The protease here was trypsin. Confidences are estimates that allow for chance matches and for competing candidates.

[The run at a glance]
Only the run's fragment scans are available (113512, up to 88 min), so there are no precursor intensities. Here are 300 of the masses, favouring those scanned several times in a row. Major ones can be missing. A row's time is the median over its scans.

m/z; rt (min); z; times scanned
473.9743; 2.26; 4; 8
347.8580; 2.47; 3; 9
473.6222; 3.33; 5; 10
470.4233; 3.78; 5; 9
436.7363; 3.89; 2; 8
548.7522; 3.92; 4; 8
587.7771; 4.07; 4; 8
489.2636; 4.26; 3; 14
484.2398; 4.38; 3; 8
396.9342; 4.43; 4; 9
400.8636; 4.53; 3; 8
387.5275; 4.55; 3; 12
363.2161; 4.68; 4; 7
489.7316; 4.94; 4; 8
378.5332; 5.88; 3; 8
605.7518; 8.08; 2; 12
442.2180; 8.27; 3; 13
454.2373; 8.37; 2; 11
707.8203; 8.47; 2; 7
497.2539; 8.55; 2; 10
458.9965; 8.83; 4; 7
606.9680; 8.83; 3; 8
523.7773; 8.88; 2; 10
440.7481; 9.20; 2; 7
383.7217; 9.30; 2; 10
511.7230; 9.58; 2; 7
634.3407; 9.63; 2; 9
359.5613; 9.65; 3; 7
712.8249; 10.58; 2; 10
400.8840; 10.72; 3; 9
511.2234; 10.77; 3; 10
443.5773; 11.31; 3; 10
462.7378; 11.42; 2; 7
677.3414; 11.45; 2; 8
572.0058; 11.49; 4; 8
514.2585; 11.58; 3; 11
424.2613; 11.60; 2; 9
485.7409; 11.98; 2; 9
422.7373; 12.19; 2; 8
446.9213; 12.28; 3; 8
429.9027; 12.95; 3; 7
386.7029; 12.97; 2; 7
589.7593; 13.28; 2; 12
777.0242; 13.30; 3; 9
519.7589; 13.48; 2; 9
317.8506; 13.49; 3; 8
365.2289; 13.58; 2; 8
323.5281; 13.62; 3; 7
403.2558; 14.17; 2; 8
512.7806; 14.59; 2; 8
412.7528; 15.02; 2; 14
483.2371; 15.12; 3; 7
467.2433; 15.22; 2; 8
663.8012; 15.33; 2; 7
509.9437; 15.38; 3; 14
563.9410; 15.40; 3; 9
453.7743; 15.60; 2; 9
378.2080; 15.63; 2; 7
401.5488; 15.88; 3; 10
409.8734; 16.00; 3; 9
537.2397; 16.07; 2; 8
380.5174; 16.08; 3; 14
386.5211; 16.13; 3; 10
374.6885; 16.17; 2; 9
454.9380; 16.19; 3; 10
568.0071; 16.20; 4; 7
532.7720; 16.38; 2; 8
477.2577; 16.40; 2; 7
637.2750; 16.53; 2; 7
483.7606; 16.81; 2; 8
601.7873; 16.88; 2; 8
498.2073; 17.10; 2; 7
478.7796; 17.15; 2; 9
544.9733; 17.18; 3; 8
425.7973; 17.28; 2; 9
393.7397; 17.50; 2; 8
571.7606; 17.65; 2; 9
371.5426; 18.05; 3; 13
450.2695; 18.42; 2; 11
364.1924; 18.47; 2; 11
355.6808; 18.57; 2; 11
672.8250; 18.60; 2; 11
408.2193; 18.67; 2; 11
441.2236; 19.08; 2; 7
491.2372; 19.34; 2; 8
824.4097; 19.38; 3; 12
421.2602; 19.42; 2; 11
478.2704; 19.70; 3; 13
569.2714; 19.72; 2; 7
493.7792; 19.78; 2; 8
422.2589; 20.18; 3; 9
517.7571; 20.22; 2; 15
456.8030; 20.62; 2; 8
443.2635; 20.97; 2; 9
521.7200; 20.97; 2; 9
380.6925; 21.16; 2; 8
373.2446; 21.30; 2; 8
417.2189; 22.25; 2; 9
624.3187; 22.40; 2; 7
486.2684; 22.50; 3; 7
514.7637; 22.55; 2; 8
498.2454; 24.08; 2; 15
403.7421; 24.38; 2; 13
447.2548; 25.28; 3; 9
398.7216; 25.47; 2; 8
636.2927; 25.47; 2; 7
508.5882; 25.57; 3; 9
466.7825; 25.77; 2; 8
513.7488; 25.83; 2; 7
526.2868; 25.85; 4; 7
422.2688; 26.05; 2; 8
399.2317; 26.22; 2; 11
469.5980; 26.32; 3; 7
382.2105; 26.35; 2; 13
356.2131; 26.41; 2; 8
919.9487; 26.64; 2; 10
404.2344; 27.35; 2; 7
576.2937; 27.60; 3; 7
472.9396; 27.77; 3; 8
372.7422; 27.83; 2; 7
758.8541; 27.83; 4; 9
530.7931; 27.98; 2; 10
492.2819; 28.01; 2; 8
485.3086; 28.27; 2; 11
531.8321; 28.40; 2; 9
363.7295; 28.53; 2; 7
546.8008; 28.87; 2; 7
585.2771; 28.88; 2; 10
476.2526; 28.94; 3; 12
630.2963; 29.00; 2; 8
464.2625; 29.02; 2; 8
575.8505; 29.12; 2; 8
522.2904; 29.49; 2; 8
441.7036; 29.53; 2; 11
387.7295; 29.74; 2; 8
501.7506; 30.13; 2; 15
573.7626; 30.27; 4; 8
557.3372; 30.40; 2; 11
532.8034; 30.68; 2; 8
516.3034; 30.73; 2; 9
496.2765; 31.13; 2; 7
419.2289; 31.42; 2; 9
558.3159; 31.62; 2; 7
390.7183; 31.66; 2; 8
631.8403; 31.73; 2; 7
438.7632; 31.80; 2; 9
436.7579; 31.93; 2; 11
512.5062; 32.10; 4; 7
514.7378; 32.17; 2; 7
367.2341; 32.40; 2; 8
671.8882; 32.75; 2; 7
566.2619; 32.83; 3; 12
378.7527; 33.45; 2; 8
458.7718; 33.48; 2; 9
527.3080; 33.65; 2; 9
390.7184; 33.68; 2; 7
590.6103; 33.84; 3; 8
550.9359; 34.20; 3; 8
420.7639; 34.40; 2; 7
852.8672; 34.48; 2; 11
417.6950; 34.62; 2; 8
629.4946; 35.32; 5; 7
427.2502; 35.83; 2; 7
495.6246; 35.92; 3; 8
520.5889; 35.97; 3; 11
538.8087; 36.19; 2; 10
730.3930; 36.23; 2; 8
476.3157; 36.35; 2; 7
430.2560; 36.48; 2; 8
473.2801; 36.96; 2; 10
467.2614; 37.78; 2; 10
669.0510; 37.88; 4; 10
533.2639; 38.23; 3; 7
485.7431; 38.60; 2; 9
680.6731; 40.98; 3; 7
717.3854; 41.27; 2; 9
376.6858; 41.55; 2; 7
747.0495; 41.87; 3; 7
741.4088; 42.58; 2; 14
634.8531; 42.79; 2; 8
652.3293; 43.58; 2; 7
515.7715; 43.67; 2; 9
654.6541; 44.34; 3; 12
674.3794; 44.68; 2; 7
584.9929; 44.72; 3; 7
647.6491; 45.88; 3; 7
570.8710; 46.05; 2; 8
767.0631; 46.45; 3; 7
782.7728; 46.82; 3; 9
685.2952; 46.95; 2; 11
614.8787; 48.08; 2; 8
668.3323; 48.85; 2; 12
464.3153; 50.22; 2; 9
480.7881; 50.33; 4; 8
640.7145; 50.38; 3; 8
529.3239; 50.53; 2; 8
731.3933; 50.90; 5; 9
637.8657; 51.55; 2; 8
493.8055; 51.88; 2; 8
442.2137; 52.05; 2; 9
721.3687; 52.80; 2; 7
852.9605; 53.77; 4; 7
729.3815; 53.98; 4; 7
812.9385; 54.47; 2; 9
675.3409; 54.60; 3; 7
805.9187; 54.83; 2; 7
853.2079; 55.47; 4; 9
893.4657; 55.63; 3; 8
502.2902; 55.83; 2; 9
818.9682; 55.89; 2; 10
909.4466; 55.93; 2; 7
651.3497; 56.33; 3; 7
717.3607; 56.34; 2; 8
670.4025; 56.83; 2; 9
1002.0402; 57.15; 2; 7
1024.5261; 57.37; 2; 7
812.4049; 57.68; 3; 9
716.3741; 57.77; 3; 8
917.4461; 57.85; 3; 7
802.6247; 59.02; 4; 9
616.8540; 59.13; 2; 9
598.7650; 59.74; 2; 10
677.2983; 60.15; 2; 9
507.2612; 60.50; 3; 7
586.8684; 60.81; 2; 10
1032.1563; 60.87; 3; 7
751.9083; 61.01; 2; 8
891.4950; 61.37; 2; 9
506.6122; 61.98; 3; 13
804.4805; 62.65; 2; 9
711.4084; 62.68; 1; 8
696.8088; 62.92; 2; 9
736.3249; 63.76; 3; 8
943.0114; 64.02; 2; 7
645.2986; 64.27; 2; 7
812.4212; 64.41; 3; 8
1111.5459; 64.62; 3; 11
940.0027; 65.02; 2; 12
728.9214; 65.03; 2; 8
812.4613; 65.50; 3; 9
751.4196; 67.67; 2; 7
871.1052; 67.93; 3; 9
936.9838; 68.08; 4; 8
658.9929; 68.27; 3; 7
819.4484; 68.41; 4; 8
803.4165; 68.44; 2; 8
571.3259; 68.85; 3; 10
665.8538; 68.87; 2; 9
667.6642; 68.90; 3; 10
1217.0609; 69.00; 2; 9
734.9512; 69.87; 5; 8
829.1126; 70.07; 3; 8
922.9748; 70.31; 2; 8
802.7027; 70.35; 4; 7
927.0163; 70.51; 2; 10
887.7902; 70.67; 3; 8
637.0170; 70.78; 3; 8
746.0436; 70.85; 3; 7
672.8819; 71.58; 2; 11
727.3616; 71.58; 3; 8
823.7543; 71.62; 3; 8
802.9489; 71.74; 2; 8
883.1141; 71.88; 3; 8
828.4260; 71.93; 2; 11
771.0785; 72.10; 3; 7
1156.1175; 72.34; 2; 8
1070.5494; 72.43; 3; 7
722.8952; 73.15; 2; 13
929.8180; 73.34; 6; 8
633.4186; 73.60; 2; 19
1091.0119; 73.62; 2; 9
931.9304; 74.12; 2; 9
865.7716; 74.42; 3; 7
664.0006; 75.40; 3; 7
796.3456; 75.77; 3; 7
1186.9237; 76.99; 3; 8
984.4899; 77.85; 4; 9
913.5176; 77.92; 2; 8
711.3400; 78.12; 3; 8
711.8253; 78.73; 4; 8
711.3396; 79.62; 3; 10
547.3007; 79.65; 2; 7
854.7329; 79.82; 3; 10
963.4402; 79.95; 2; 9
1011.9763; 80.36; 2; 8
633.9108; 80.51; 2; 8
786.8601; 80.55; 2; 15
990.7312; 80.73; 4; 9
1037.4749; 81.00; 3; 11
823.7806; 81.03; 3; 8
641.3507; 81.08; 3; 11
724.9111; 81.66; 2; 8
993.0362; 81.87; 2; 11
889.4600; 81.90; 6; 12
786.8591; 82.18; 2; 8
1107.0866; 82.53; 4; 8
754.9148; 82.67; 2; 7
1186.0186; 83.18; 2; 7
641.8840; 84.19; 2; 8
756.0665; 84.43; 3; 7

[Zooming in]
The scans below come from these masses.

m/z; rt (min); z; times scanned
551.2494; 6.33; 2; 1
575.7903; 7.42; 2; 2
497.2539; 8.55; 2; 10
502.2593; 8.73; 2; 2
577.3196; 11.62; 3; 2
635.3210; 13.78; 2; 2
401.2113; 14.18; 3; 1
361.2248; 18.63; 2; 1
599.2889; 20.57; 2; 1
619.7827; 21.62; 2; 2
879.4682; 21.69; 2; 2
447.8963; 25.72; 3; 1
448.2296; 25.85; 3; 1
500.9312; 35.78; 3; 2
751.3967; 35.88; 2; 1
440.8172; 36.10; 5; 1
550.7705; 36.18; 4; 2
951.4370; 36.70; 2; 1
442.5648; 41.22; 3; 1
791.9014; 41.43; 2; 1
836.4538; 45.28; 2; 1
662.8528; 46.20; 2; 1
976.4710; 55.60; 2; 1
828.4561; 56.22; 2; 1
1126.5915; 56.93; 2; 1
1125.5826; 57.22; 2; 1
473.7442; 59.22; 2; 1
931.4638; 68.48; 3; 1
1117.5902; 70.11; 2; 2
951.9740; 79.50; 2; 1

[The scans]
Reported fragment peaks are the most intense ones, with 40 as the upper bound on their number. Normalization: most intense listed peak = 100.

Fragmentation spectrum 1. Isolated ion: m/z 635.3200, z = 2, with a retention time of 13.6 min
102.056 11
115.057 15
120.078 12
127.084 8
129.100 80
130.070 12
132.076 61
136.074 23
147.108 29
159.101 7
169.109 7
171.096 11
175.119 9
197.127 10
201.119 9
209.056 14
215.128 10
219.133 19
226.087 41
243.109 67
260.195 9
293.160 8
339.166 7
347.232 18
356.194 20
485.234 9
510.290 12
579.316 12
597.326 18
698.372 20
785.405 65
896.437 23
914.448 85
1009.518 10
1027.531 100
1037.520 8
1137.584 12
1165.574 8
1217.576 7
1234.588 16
Explained peaks: y(2) 260.195 | y(3) 347.232 | y(4) 510.290 | y(5) 597.326 | y(6) 698.372 | y(7) 785.405 | y(8) 914.448 | y(9) 1027.531 | b(2) 243.109 | b(3) 356.194 | b(4) 485.234 | y(5)-H2O 579.316 | y(8)-H2O 896.437 | y(9)-H2O 1009.518 | y(10)-H2O 1137.584 | b(3)-NH3 339.166 | imm(E) 102.056 | imm(Y) 136.074
Putative peptide: NQLESTSYSLK
Posterior probability: 99%
Other candidates: n/a

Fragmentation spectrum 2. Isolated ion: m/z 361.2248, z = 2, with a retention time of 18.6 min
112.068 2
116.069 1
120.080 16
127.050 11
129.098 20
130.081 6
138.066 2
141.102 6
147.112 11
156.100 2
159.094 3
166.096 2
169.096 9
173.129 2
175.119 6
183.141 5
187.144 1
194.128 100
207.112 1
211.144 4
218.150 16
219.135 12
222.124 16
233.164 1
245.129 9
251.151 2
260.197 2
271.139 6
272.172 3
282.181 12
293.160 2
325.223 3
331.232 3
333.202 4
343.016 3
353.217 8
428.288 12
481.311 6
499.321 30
Explained peaks: -
Putative peptide: unknown

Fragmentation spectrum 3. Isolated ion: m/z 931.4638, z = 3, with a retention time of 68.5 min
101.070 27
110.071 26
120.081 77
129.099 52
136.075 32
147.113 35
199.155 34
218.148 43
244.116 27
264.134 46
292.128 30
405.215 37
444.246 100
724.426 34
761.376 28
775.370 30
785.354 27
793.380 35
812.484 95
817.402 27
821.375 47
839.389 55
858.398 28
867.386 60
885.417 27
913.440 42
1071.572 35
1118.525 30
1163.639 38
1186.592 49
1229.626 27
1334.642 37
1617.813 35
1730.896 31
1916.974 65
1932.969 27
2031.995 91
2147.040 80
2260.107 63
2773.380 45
Explained peaks: y(1) 147.113 | y(2) 218.148 | y(8) 812.484 | y(11) 1163.639 | y(15) 1617.813 | y(16) 1730.896 | y(18) 1916.974 | y(19) 2031.995 | y(20) 2147.040 | y(21) 2260.107 | b(2) 292.128 | b(3) 405.215 | b(6) 761.376 | b(7)-H2O 858.398 | a(1) 101.070 | a(2) 264.134 | imm(H) 110.071 | imm(F) 120.081 | imm(Y) 136.075
Putative peptide: QYLQLDN[+0.9840]GEIGSYFHDVPLGLDVAK
Posterior probability: 90%
Other candidates: n/a

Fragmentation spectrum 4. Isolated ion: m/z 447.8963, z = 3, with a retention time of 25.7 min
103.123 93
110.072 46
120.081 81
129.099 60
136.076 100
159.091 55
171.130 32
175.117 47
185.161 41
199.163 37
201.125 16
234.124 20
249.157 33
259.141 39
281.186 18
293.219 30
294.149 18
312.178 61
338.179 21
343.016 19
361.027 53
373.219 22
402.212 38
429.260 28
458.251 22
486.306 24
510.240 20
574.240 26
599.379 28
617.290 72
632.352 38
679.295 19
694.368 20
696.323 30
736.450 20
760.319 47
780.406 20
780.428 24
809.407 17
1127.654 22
Explained peaks: y(1) 175.117 | y(2) 312.178 | y(4) 574.240 | y(5) 760.319 | y(4)-CH4SO 510.240 | y(5)-CH4SO 696.323 | y(6)-CH4SO 809.407 | b(3)-H2O 338.179 | imm(H) 110.072 | imm(W) 159.091
Putative peptide: QNIILWM[+15.9949]DHR
Posterior probability: 90%
Other candidates: n/a

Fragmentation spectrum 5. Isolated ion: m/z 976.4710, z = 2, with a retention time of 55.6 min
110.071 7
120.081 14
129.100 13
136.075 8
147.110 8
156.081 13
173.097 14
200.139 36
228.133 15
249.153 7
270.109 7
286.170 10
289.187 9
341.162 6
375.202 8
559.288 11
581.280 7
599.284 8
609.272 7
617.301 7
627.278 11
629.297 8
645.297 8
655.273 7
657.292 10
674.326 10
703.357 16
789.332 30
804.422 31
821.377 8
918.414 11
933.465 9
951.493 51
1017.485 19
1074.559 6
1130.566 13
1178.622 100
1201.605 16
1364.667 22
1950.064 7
Explained peaks: y(1) 147.110 | y(9) 918.414 | y(10) 1017.485 | y(11) 1130.566 | y(12) 1201.605 | y(13) 1364.667 | b(8) 821.377 | y(13)-NH3²⁺ 674.326 | internal-GPD 270.109 | imm(F) 120.081 | imm(Y) 136.075
Putative peptide: FGPDGIYAIVDEGGNAVEK via the M+1 peak
Posterior probability: 90%
Other candidates: n/a

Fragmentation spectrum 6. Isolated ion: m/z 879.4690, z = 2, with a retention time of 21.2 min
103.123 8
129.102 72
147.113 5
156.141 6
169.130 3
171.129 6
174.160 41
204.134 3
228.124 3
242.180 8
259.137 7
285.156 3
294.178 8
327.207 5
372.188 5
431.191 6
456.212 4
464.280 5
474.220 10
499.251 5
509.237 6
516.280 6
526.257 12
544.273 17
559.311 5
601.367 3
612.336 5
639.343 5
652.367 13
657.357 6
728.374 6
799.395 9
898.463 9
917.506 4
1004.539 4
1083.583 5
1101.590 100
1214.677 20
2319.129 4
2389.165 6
Explained peaks: y(1) 147.113 | y(2) 204.134 | y(6) 601.367 | y(10) 917.506 | y(11) 1004.539 | y(12) 1101.590 | y(13) 1214.677 | b(5) 431.191 | b(6) 544.273 | b(7) 657.357 | b(16)²⁺ 728.374 | y(1)-H2O 129.102 | y(12)-H2O 1083.583 | b(6)-H2O 526.257 | b(7)-H2O 639.343 | a(6) 516.280 | internal-GNI 285.156 | internal-SGNI 372.188
Putative peptide: TASGNIIPSSTGAAK[+27.9949]AVGK
Posterior probability: 80%
Other candidates: something unlisted, 20%

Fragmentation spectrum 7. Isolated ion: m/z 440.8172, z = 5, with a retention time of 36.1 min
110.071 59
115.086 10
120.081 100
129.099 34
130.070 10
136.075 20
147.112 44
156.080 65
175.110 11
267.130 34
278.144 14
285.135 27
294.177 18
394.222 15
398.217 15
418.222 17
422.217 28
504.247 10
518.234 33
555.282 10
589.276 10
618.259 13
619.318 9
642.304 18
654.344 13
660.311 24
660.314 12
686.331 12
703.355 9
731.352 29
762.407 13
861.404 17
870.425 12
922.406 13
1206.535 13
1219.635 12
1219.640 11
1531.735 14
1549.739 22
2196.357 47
Explained peaks: y(3) 418.222 | y(4) 555.282 | y(4)²⁺ 278.144 | y(5) 642.304 | y(7) 870.425 | y(10) 1219.635 | y(13) 1549.739 | b(4) 504.247 | y(13)-H2O 1531.735 | imm(H) 110.071 | imm(F) 120.081 | imm(Y) 136.075
Putative peptide: DKPYFDSQHVIDISHGWR
Posterior probability: 90%
Other candidates: n/a

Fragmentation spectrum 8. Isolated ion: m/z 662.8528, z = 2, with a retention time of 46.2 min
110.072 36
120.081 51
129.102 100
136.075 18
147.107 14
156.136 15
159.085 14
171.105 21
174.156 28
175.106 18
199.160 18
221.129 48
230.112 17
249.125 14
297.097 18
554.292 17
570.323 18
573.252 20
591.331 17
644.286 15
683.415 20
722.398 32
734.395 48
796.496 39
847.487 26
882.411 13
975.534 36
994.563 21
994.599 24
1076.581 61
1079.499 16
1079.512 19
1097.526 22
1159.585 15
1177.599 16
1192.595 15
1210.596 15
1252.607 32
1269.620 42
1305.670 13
Explained peaks: y(6) 734.395 | y(7) 847.487 | y(9) 975.534 | y(10) 1076.581 | b(2) 249.125 | a(2) 221.129 | internal-TGA 230.112 | imm(F) 120.081
Putative peptide: TFTGAIVNAFQR
Posterior probability: 90%
Other candidates: n/a

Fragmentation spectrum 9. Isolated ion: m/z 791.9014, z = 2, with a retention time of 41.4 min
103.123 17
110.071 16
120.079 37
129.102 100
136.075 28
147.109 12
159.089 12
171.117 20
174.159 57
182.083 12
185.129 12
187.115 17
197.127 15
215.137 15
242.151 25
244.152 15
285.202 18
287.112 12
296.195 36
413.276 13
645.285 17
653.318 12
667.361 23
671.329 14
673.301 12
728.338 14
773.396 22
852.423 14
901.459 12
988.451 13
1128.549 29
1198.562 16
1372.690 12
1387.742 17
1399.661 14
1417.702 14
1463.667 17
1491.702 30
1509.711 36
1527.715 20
Explained peaks: y(1) 182.083 | b(2) 215.137 | b(4) 413.276 | b(10) 901.459 | b(2)-H2O 197.127 | b(3)-H2O 296.195 | b(13)-H2O 1128.549 | imm(Y) 136.075
Putative peptide: ITVVGATSGDTGSAAIY
Posterior probability: 85%
Other candidates: something unlisted, 15%

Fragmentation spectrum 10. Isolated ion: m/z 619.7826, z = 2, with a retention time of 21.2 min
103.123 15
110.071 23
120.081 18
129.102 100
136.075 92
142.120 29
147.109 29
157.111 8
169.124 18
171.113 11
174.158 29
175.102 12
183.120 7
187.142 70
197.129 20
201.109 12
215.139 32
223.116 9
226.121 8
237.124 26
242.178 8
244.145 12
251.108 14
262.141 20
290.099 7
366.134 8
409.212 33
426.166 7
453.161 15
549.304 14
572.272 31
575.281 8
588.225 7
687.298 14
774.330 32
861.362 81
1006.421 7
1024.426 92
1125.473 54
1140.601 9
Explained peaks: y(2) 262.141 | y(3) 409.212 | y(4) 572.272 | y(5) 687.298 | y(6) 774.330 | y(7) 861.362 | y(8) 1024.426 | y(9) 1125.473 | b(2) 215.139 | y(1)-H2O 129.102 | y(8)-H2O 1006.421 | b(2)-H2O 197.129 | a(2) 187.142 | internal-SSD 290.099 | internal-DYF 426.166 | internal-YSSD 453.161 | imm(F) 120.081 | imm(Y) 136.075
Putative peptide: ITYSSDYFDK
Posterior probability: 99%
Other candidates: n/a

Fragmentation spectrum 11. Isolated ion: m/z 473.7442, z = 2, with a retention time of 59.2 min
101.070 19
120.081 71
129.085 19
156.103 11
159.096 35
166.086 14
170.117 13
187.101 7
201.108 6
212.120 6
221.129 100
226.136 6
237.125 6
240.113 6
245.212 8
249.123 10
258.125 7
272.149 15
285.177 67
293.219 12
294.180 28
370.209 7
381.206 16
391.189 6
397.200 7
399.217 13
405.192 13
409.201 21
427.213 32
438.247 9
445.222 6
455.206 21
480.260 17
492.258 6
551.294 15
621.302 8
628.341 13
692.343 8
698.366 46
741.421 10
Explained peaks: y(2) 294.180 | y(3) 480.260 | y(4) 551.294 | y(5) 698.366 | b(2) 249.123 | a(2) 221.129 | internal-FAW 405.192 | imm(F) 120.081
Putative peptide: TFFAWFK
Posterior probability: 95%
Other candidates: n/a

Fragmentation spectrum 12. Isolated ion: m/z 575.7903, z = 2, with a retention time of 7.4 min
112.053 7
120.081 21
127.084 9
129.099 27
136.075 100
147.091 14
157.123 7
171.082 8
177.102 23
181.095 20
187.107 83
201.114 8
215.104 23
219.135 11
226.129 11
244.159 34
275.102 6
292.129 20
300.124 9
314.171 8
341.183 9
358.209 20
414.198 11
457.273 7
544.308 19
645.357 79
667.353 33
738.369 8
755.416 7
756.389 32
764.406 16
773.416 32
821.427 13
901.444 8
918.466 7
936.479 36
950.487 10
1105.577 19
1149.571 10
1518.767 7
Explained peaks: y(3) 358.209 | y(4) 457.273 | y(5) 544.308 | y(6) 645.357 | y(7) 773.416 | y(8) 936.479 | b(2) 215.104 | y(3)-NH3 341.183 | y(7)-NH3 756.389 | y(8)-H2O 918.466 | a(2) 187.107 | internal-YQ 292.129 | imm(Y) 136.075
Putative peptide: DVYQTSVNPK
Posterior probability: 99%
Other candidates: n/a

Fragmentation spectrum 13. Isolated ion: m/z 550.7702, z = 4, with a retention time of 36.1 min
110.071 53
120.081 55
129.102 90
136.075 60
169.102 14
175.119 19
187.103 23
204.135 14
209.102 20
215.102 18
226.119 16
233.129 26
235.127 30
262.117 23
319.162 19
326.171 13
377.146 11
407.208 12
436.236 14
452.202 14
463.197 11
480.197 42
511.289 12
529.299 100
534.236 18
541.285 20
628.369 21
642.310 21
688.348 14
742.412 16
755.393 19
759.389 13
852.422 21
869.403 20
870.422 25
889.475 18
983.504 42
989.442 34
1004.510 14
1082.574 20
Explained peaks: y(1) 175.119 | y(5) 642.310 | y(6) 755.393 | y(7) 870.422 | y(8) 983.504 | y(9) 1082.574 | b(2)-H2O 226.119 | imm(H) 110.071 | imm(F) 120.081 | imm(Y) 136.075
Putative peptide: DKPYFDSQHVIDISHGWR
Posterior probability: 90%
Other candidates: n/a

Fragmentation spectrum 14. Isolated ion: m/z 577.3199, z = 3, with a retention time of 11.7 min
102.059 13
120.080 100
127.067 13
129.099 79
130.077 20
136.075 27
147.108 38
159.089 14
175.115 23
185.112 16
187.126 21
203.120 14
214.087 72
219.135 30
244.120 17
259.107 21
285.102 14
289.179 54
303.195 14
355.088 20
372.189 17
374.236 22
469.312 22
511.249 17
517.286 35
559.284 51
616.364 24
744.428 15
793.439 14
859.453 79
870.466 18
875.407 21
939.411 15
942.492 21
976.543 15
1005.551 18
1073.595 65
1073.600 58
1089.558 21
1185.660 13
Explained peaks: y(4) 374.236 | y(11) 976.543 | y(12) 1073.595
Putative peptide: TASGNIIPSSTGAAKAVGK
Posterior probability: 60%
Other candidates: something unlisted, 40%

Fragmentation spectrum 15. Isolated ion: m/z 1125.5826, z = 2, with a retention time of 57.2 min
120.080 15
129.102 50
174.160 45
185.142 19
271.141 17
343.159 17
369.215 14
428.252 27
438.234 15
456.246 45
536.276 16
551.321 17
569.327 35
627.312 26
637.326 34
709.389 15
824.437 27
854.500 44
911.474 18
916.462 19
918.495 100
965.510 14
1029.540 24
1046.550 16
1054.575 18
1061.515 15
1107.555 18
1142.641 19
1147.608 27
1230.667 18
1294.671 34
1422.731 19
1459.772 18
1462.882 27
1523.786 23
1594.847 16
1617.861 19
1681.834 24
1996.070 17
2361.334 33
Explained peaks: y(4) 536.276 | y(5) 637.326 | y(8) 918.495 | y(9) 1046.550 | y(10) 1147.608 | y(11) 1294.671 | y(12) 1422.731 | y(13) 1523.786 | y(15) 1681.834 | b(4) 343.159 | b(5) 456.246 | b(6) 569.327 | y(1)-H2O 129.102 | y(8)-CH4SO 854.500 | y(9)-NH3 1029.540 | y(11)-CH4SO 1230.667 | y(13)-CH4SO 1459.772 | b(5)-H2O 438.234 | b(6)-H2O 551.321 | b(8)-H2O 709.389 | a(5) 428.252 | internal-PTGL 369.215 | imm(F) 120.080
Putative peptide: SPTGLLSATQFTQPALTLM[+15.9949]EK
Posterior probability: 99%
Other candidates: n/a

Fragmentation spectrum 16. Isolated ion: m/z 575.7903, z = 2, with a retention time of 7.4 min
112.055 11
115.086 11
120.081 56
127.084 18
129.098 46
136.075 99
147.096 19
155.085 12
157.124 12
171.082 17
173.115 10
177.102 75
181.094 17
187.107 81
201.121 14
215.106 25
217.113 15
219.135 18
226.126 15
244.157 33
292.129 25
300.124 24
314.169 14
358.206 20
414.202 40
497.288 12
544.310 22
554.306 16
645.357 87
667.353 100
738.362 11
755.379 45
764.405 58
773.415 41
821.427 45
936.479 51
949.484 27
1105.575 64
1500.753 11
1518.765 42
The same precursor as scan 12 and at about the same time. The peaks in common include scan 12's y(3), y(5), y(6), y(7) and y(8).
Explained peaks: y(3) 358.206 | y(5) 544.310 | y(6) 645.357 | y(7) 773.415 | y(8) 936.479 | a(2) 187.107 | imm(Y) 136.075
Putative peptide: DVYQTSVNPK
Posterior probability: 99%
Other candidates: n/a

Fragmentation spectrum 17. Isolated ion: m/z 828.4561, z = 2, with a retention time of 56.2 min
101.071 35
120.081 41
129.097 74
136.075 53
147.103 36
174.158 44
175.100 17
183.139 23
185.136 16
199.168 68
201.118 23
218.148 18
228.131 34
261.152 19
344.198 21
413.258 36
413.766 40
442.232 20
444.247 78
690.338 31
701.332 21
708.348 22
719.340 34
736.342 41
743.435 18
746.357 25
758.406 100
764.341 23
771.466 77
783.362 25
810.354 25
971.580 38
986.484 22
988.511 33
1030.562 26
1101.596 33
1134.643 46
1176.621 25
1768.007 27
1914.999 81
Explained peaks: y(2) 218.148 | y(4) 444.247 | y(7) 743.435 | y(9) 988.511 | y(10) 1101.596
Putative peptide: LLGGDVINMSVIPEAK
Posterior probability: 90%
Other candidates: n/a

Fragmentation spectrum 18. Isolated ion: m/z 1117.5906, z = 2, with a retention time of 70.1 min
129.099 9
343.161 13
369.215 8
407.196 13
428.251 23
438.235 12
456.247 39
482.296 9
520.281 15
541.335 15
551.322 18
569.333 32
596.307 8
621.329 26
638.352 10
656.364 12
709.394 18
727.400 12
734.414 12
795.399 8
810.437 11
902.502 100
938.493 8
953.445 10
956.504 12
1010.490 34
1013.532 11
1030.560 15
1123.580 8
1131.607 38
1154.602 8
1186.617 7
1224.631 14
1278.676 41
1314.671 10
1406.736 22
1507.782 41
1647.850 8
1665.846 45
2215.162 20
Against scan 15, this peptide measures about 15.98 Da lighter. Recurring here: that scan's b(4), b(5) and b(6). Moved by the same mass: that scan's y(4) to 520.281, y(5) to 621.329, y(8) to 902.502, y(9) to 1030.560, y(10) to 1131.607.
Explained peaks: y(3) 407.196 | y(4) 520.281 | y(5) 621.329 | y(6) 734.414 | y(8) 902.502 | y(9) 1030.560 | y(10) 1131.607 | y(11) 1278.676 | y(12) 1406.736 | y(13) 1507.782 | y(15) 1665.846 | b(4) 343.161 | b(5) 456.247 | b(6) 569.333 | b(7) 656.364 | b(8) 727.400 | b(10) 956.504 | y(9)-NH3 1013.532 | y(15)-H2O 1647.850 | b(5)-H2O 438.235 | b(6)-H2O 551.322 | b(7)-H2O 638.352 | b(8)-H2O 709.394 | b(9)-H2O 810.437 | b(10)-H2O 938.493 | b(12)-H2O 1186.617 | b(13)-H2O 1314.671 | a(5) 428.251 | a(6) 541.335 | internal-PTGL 369.215 | internal-PTGLL 482.296
Putative peptide: SPTGLLSATQFTQPALTLMEK
Posterior probability: 99%
Other candidates: n/a

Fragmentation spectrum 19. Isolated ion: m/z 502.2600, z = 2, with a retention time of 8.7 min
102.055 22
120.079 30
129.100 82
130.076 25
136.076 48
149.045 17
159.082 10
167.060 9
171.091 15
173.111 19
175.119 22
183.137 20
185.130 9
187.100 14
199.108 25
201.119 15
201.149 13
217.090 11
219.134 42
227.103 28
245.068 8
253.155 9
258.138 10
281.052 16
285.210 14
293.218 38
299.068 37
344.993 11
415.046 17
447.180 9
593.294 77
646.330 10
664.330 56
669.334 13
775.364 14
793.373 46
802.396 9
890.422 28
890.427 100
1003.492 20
Explained peaks: y(5) 593.294 | y(6) 664.330 | y(7) 793.373 | y(8) 890.427 | y(6)-H2O 646.330 | y(7)-H2O 775.364 | imm(E) 102.055 | imm(Y) 136.076
Putative peptide: LPEAPGYEK
Posterior probability: 99%
Other candidates: n/a

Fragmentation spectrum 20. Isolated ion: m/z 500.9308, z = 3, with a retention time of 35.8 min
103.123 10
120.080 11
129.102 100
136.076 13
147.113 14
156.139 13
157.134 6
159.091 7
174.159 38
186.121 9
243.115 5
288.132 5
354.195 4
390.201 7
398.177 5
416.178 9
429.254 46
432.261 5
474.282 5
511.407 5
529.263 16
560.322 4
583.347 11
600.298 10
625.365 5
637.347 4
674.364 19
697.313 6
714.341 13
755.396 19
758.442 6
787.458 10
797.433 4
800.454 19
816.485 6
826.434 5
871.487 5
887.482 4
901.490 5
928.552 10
Explained peaks: y(1) 147.113 | y(3) 432.261 | y(4) 560.322 | y(5) 674.364 | y(6) 787.458 | y(7) 901.490 | b(2) 186.121 | b(4) 416.178 | b(5) 529.263 | b(6) 600.298 | b(7) 714.341 | y(1)-H2O 129.102 | b(7)-NH3 697.313 | imm(W) 159.091
Putative peptide: KGDDLANINQWVK
Posterior probability: 99%
Other candidates: n/a

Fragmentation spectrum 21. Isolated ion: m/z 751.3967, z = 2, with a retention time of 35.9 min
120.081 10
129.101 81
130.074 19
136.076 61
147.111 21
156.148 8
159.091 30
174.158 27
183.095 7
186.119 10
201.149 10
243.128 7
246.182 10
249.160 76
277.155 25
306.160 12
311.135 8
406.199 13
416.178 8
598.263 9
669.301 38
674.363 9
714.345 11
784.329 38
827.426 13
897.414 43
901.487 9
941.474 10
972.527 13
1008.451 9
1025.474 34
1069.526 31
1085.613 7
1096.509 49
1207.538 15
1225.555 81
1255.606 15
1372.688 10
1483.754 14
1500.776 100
Explained peaks: y(1) 147.111 | y(2) 246.182 | y(5) 674.363 | y(7) 901.487 | y(8) 972.527 | y(9) 1085.613 | y(12) 1372.688 | b(4) 416.178 | b(7) 714.345 | b(8) 827.426 | b(9) 941.474 | b(10) 1069.526 | b(11) 1255.606 | p 1500.776 | imm(W) 159.091
Putative peptide: KGDDLANINQWVK via the M+1 peak
Posterior probability: 99%
Other candidates: n/a

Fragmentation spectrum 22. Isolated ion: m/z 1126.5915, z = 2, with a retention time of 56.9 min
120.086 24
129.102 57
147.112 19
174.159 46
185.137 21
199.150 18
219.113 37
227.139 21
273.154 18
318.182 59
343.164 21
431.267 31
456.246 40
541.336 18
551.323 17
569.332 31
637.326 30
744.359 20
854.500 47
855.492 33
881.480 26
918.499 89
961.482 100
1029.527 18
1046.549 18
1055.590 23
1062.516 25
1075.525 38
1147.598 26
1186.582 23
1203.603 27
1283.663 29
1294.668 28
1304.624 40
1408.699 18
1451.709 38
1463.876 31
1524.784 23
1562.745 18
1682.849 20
Explained peaks: y(1) 147.112 | y(5) 637.326 | y(8) 918.499 | y(9) 1046.549 | y(10) 1147.598 | y(11) 1294.668 | b(4) 343.164 | b(5) 456.246 | b(6) 569.332 | y(1)-H2O 129.102 | y(8)-CH4SO 854.500 | y(9)-NH3 1029.527 | b(6)-H2O 551.323 | a(6) 541.336
Putative peptide: SPTGLLSATQFTQPALTLM[+15.9949]EK via the M+2 peak
Posterior probability: 55%
Other candidates: SPTGLLSATQ[+0.9840]FTQPALTLM[+15.9949]EK via the M+1 peak, 20%; FAVILQQFTQNPSSEDLSVK via the M+1 peak, 10%

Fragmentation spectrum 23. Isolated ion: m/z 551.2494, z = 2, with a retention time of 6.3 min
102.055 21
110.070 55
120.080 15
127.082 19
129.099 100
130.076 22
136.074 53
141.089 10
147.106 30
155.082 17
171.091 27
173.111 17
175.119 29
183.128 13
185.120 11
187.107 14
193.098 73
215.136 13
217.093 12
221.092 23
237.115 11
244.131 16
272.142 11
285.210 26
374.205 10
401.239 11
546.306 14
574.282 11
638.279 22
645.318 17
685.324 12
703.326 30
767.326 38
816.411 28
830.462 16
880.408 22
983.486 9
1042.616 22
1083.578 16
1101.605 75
Explained peaks: y(5) 638.279 | y(6) 767.326 | y(7) 880.408 | b(2) 221.092 | y(5)-CH4SO 574.282 | y(6)-CH4SO 703.326 | y(7)-CH4SO 816.411 | a(2) 193.098 | imm(E) 102.055 | imm(Y) 136.074
Putative peptide: GYLEEQSM[+15.9949]K via the M+1 peak
Posterior probability: 60%
Other candidates: something unlisted, 40%

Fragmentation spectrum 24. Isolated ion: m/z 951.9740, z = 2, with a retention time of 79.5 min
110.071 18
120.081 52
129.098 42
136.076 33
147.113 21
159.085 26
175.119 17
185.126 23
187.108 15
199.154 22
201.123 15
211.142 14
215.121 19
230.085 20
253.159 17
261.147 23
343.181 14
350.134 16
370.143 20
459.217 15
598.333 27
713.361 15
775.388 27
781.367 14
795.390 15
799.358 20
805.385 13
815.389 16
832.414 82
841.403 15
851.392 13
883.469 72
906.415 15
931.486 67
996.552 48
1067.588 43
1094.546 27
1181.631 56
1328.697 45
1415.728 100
Explained peaks: y(1) 175.119 | y(4) 598.333 | y(5) 713.361 | y(7) 883.469 | y(8) 996.552 | y(9) 1067.588 | y(10) 1181.631 | y(11) 1328.697 | y(12) 1415.728 | internal-VS 187.108 | imm(F) 120.081 | imm(Y) 136.076
Putative peptide: SADGGVSFNALGLDYFLR via the M+1 peak
Posterior probability: 99%
Other candidates: n/a

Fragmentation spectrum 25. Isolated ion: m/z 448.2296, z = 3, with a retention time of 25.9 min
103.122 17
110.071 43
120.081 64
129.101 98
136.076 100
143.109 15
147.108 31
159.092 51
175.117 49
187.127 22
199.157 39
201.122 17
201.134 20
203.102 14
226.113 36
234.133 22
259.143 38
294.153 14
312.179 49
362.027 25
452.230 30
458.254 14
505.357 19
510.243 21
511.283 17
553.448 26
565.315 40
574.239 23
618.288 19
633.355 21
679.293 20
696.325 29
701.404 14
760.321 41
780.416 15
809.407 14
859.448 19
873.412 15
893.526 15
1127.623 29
Explained peaks: y(1) 175.117 | y(2) 312.179 | y(4) 574.239 | y(5) 760.321 | y(6) 873.412 | y(4)-CH4SO 510.243 | y(5)-CH4SO 696.325 | y(6)-CH4SO 809.407 | imm(H) 110.071 | imm(W) 159.092
Putative peptide: QNIILWM[+15.9949]DHR via the M+1 peak
Posterior probability: 98%
Other candidates: n/a

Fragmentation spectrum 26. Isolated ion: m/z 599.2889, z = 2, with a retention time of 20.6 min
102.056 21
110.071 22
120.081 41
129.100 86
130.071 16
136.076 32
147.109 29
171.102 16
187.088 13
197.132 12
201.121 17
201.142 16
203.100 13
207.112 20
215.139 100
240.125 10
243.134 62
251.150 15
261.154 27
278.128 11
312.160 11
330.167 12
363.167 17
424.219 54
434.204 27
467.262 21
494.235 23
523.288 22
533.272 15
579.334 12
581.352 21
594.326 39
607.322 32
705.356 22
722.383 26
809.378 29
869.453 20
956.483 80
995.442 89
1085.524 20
Explained peaks: b(2) 251.150 | b(4) 494.235 | b(5) 607.322 | b(7) 809.378 | b(9) 995.442 | imm(E) 102.056 | imm(H) 110.071
Putative peptide: HLENISDADIA
Posterior probability: 99%
Other candidates: n/a

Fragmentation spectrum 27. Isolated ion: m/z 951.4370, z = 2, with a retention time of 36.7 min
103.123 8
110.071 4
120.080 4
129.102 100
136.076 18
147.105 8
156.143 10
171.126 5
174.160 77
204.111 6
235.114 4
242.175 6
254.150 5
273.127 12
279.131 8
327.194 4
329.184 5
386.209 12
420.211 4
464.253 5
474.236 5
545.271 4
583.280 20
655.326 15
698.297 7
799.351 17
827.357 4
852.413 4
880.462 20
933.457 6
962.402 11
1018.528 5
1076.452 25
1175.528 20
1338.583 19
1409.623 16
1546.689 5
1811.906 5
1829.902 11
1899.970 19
Explained peaks: y(4) 420.211 | y(5) 583.280 | y(6) 698.297 | y(7) 799.351 | y(8) 962.402 | y(9) 1076.452 | y(10) 1175.528 | y(11) 1338.583 | y(12) 1409.623 | b(4) 329.184 | y(1)-H2O 129.102 | b(3)-H2O 254.150 | b(5)-H2O 474.236 | b(6)-H2O 545.271 | imm(Y) 136.076
Putative peptide: ASLGYAYVNYTDYESGK via the M+1 peak
Posterior probability: 99%
Other candidates: n/a

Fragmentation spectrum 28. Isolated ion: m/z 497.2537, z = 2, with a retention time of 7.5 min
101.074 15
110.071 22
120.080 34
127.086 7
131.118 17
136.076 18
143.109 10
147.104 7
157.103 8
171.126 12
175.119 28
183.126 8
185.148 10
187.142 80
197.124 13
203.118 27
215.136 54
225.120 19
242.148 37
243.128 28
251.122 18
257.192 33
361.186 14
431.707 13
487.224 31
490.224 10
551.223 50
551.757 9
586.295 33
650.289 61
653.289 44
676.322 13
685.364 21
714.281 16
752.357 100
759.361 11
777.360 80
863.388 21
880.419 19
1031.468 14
Explained peaks: y(1) 175.119 | y(3) 361.186 | y(4) 490.224 | y(5) 653.289 | y(6) 752.357 | y(7) 880.419 | b(2) 242.148 | y(7)-NH3 863.388 | y(7)-H2O²⁺ 431.707 | b(2)-NH3 225.120 | imm(Y) 136.076
Putative peptide: IQVYEGER
Posterior probability: 95%
Other candidates: n/a

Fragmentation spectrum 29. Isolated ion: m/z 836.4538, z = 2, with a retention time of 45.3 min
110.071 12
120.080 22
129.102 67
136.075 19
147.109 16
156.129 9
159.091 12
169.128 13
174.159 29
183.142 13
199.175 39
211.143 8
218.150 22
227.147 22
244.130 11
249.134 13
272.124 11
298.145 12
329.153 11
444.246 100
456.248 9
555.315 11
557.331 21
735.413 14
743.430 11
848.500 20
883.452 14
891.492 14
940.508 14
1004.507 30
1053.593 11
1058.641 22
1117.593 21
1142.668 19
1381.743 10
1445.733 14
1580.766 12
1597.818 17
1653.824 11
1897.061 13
Relative to scan 17, this peptide measures about 16.00 Da heavier. Recurring here: scan 17's y(2), y(4) and y(7). Shifted by that mass: scan 17's y(9) to 1004.507, y(10) to 1117.593.
Explained peaks: y(2) 218.150 | y(4) 444.246 | y(5) 557.331 | y(7) 743.430 | y(9) 1004.507 | y(10) 1117.593 | y(14) 1445.733 | b(5) 456.248 | b(6) 555.315 | y(1)-H2O 129.102 | y(9)-CH4SO 940.508 | y(10)-CH4SO 1053.593 | internal-GDV 272.124
Putative peptide: LLGGDVINM[+15.9949]SVIPEAK
Posterior probability: 99%
Other candidates: n/a

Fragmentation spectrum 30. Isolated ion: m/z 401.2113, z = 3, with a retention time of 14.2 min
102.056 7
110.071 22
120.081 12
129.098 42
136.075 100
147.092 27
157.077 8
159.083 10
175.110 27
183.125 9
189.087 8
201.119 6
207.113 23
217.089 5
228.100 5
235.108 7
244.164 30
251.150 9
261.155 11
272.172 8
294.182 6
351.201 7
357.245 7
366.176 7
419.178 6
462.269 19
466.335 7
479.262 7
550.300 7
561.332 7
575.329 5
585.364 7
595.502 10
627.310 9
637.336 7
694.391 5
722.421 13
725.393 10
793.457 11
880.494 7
Explained peaks: y(2) 244.164 | y(3) 357.245 | y(6) 722.421 | y(7) 793.457 | y(8) 880.494 | b(2) 235.108 | a(2) 207.113 | internal-LH 251.150 | internal-N[+0.9840]LH 366.176 | internal-N[+0.9840]LHL 479.262 | imm(H) 110.071 | imm(Y) 136.075
Putative peptide: YASSAN[+0.9840]LHLPK
Posterior probability: 95%
Other candidates: n/a

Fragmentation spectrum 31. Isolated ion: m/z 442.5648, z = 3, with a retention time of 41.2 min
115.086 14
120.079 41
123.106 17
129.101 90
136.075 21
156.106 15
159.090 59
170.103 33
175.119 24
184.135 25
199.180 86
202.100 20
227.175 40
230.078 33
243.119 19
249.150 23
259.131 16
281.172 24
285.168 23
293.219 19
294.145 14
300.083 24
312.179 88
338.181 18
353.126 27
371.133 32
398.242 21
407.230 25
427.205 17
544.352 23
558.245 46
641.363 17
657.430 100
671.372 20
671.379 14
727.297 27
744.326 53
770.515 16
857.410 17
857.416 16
Compared with scan 4, this peptide measures about 15.99 Da lighter. The peaks in common include scan 4's y(1) and y(2). Moved by the same mass: scan 4's y(4) to 558.245, y(5) to 744.326.
Explained peaks: y(1) 175.119 | y(2) 312.179 | y(3) 427.205 | y(4) 558.245 | y(5) 744.326 | y(6) 857.410 | y(5)-NH3 727.297 | b(3)-H2O 338.181 | imm(W) 159.090
Putative peptide: QNIILWMDHR
Posterior probability: 99%
Other candidates: n/a

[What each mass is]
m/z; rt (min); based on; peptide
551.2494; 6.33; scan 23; GYLEEQSM[+15.9949]K via the M+1 peak (uncertain)
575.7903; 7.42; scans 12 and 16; DVYQTSVNPK
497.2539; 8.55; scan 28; IQVYEGER
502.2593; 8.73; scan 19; LPEAPGYEK
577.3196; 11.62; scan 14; TASGNIIPSSTGAAKAVGK (uncertain)
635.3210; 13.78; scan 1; NQLESTSYSLK
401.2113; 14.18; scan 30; YASSAN[+0.9840]LHLPK
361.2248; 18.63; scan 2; unknown
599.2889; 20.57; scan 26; HLENISDADIA
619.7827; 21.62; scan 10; ITYSSDYFDK
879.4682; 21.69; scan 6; TASGNIIPSSTGAAK[+27.9949]AVGK (uncertain)
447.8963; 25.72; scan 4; QNIILWM[+15.9949]DHR
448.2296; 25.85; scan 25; QNIILWM[+15.9949]DHR via the M+1 peak
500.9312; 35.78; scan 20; KGDDLANINQWVK
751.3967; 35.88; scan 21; KGDDLANINQWVK via the M+1 peak
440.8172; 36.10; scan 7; DKPYFDSQHVIDISHGWR
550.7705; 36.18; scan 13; DKPYFDSQHVIDISHGWR
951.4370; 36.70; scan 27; ASLGYAYVNYTDYESGK via the M+1 peak
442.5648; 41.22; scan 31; QNIILWMDHR
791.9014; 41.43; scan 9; ITVVGATSGDTGSAAIY
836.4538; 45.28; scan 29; LLGGDVINM[+15.9949]SVIPEAK
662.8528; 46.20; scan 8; TFTGAIVNAFQR
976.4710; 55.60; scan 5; FGPDGIYAIVDEGGNAVEK via the M+1 peak
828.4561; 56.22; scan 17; LLGGDVINMSVIPEAK
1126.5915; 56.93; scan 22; SPTGLLSATQFTQPALTLM[+15.9949]EK via the M+2 peak (uncertain)
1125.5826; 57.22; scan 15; SPTGLLSATQFTQPALTLM[+15.9949]EK
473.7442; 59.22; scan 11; TFFAWFK
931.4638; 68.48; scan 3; QYLQLDN[+0.9840]GEIGSYFHDVPLGLDVAK
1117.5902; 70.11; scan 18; SPTGLLSATQFTQPALTLMEK
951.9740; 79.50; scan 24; SADGGVSFNALGLDYFLR via the M+1 peak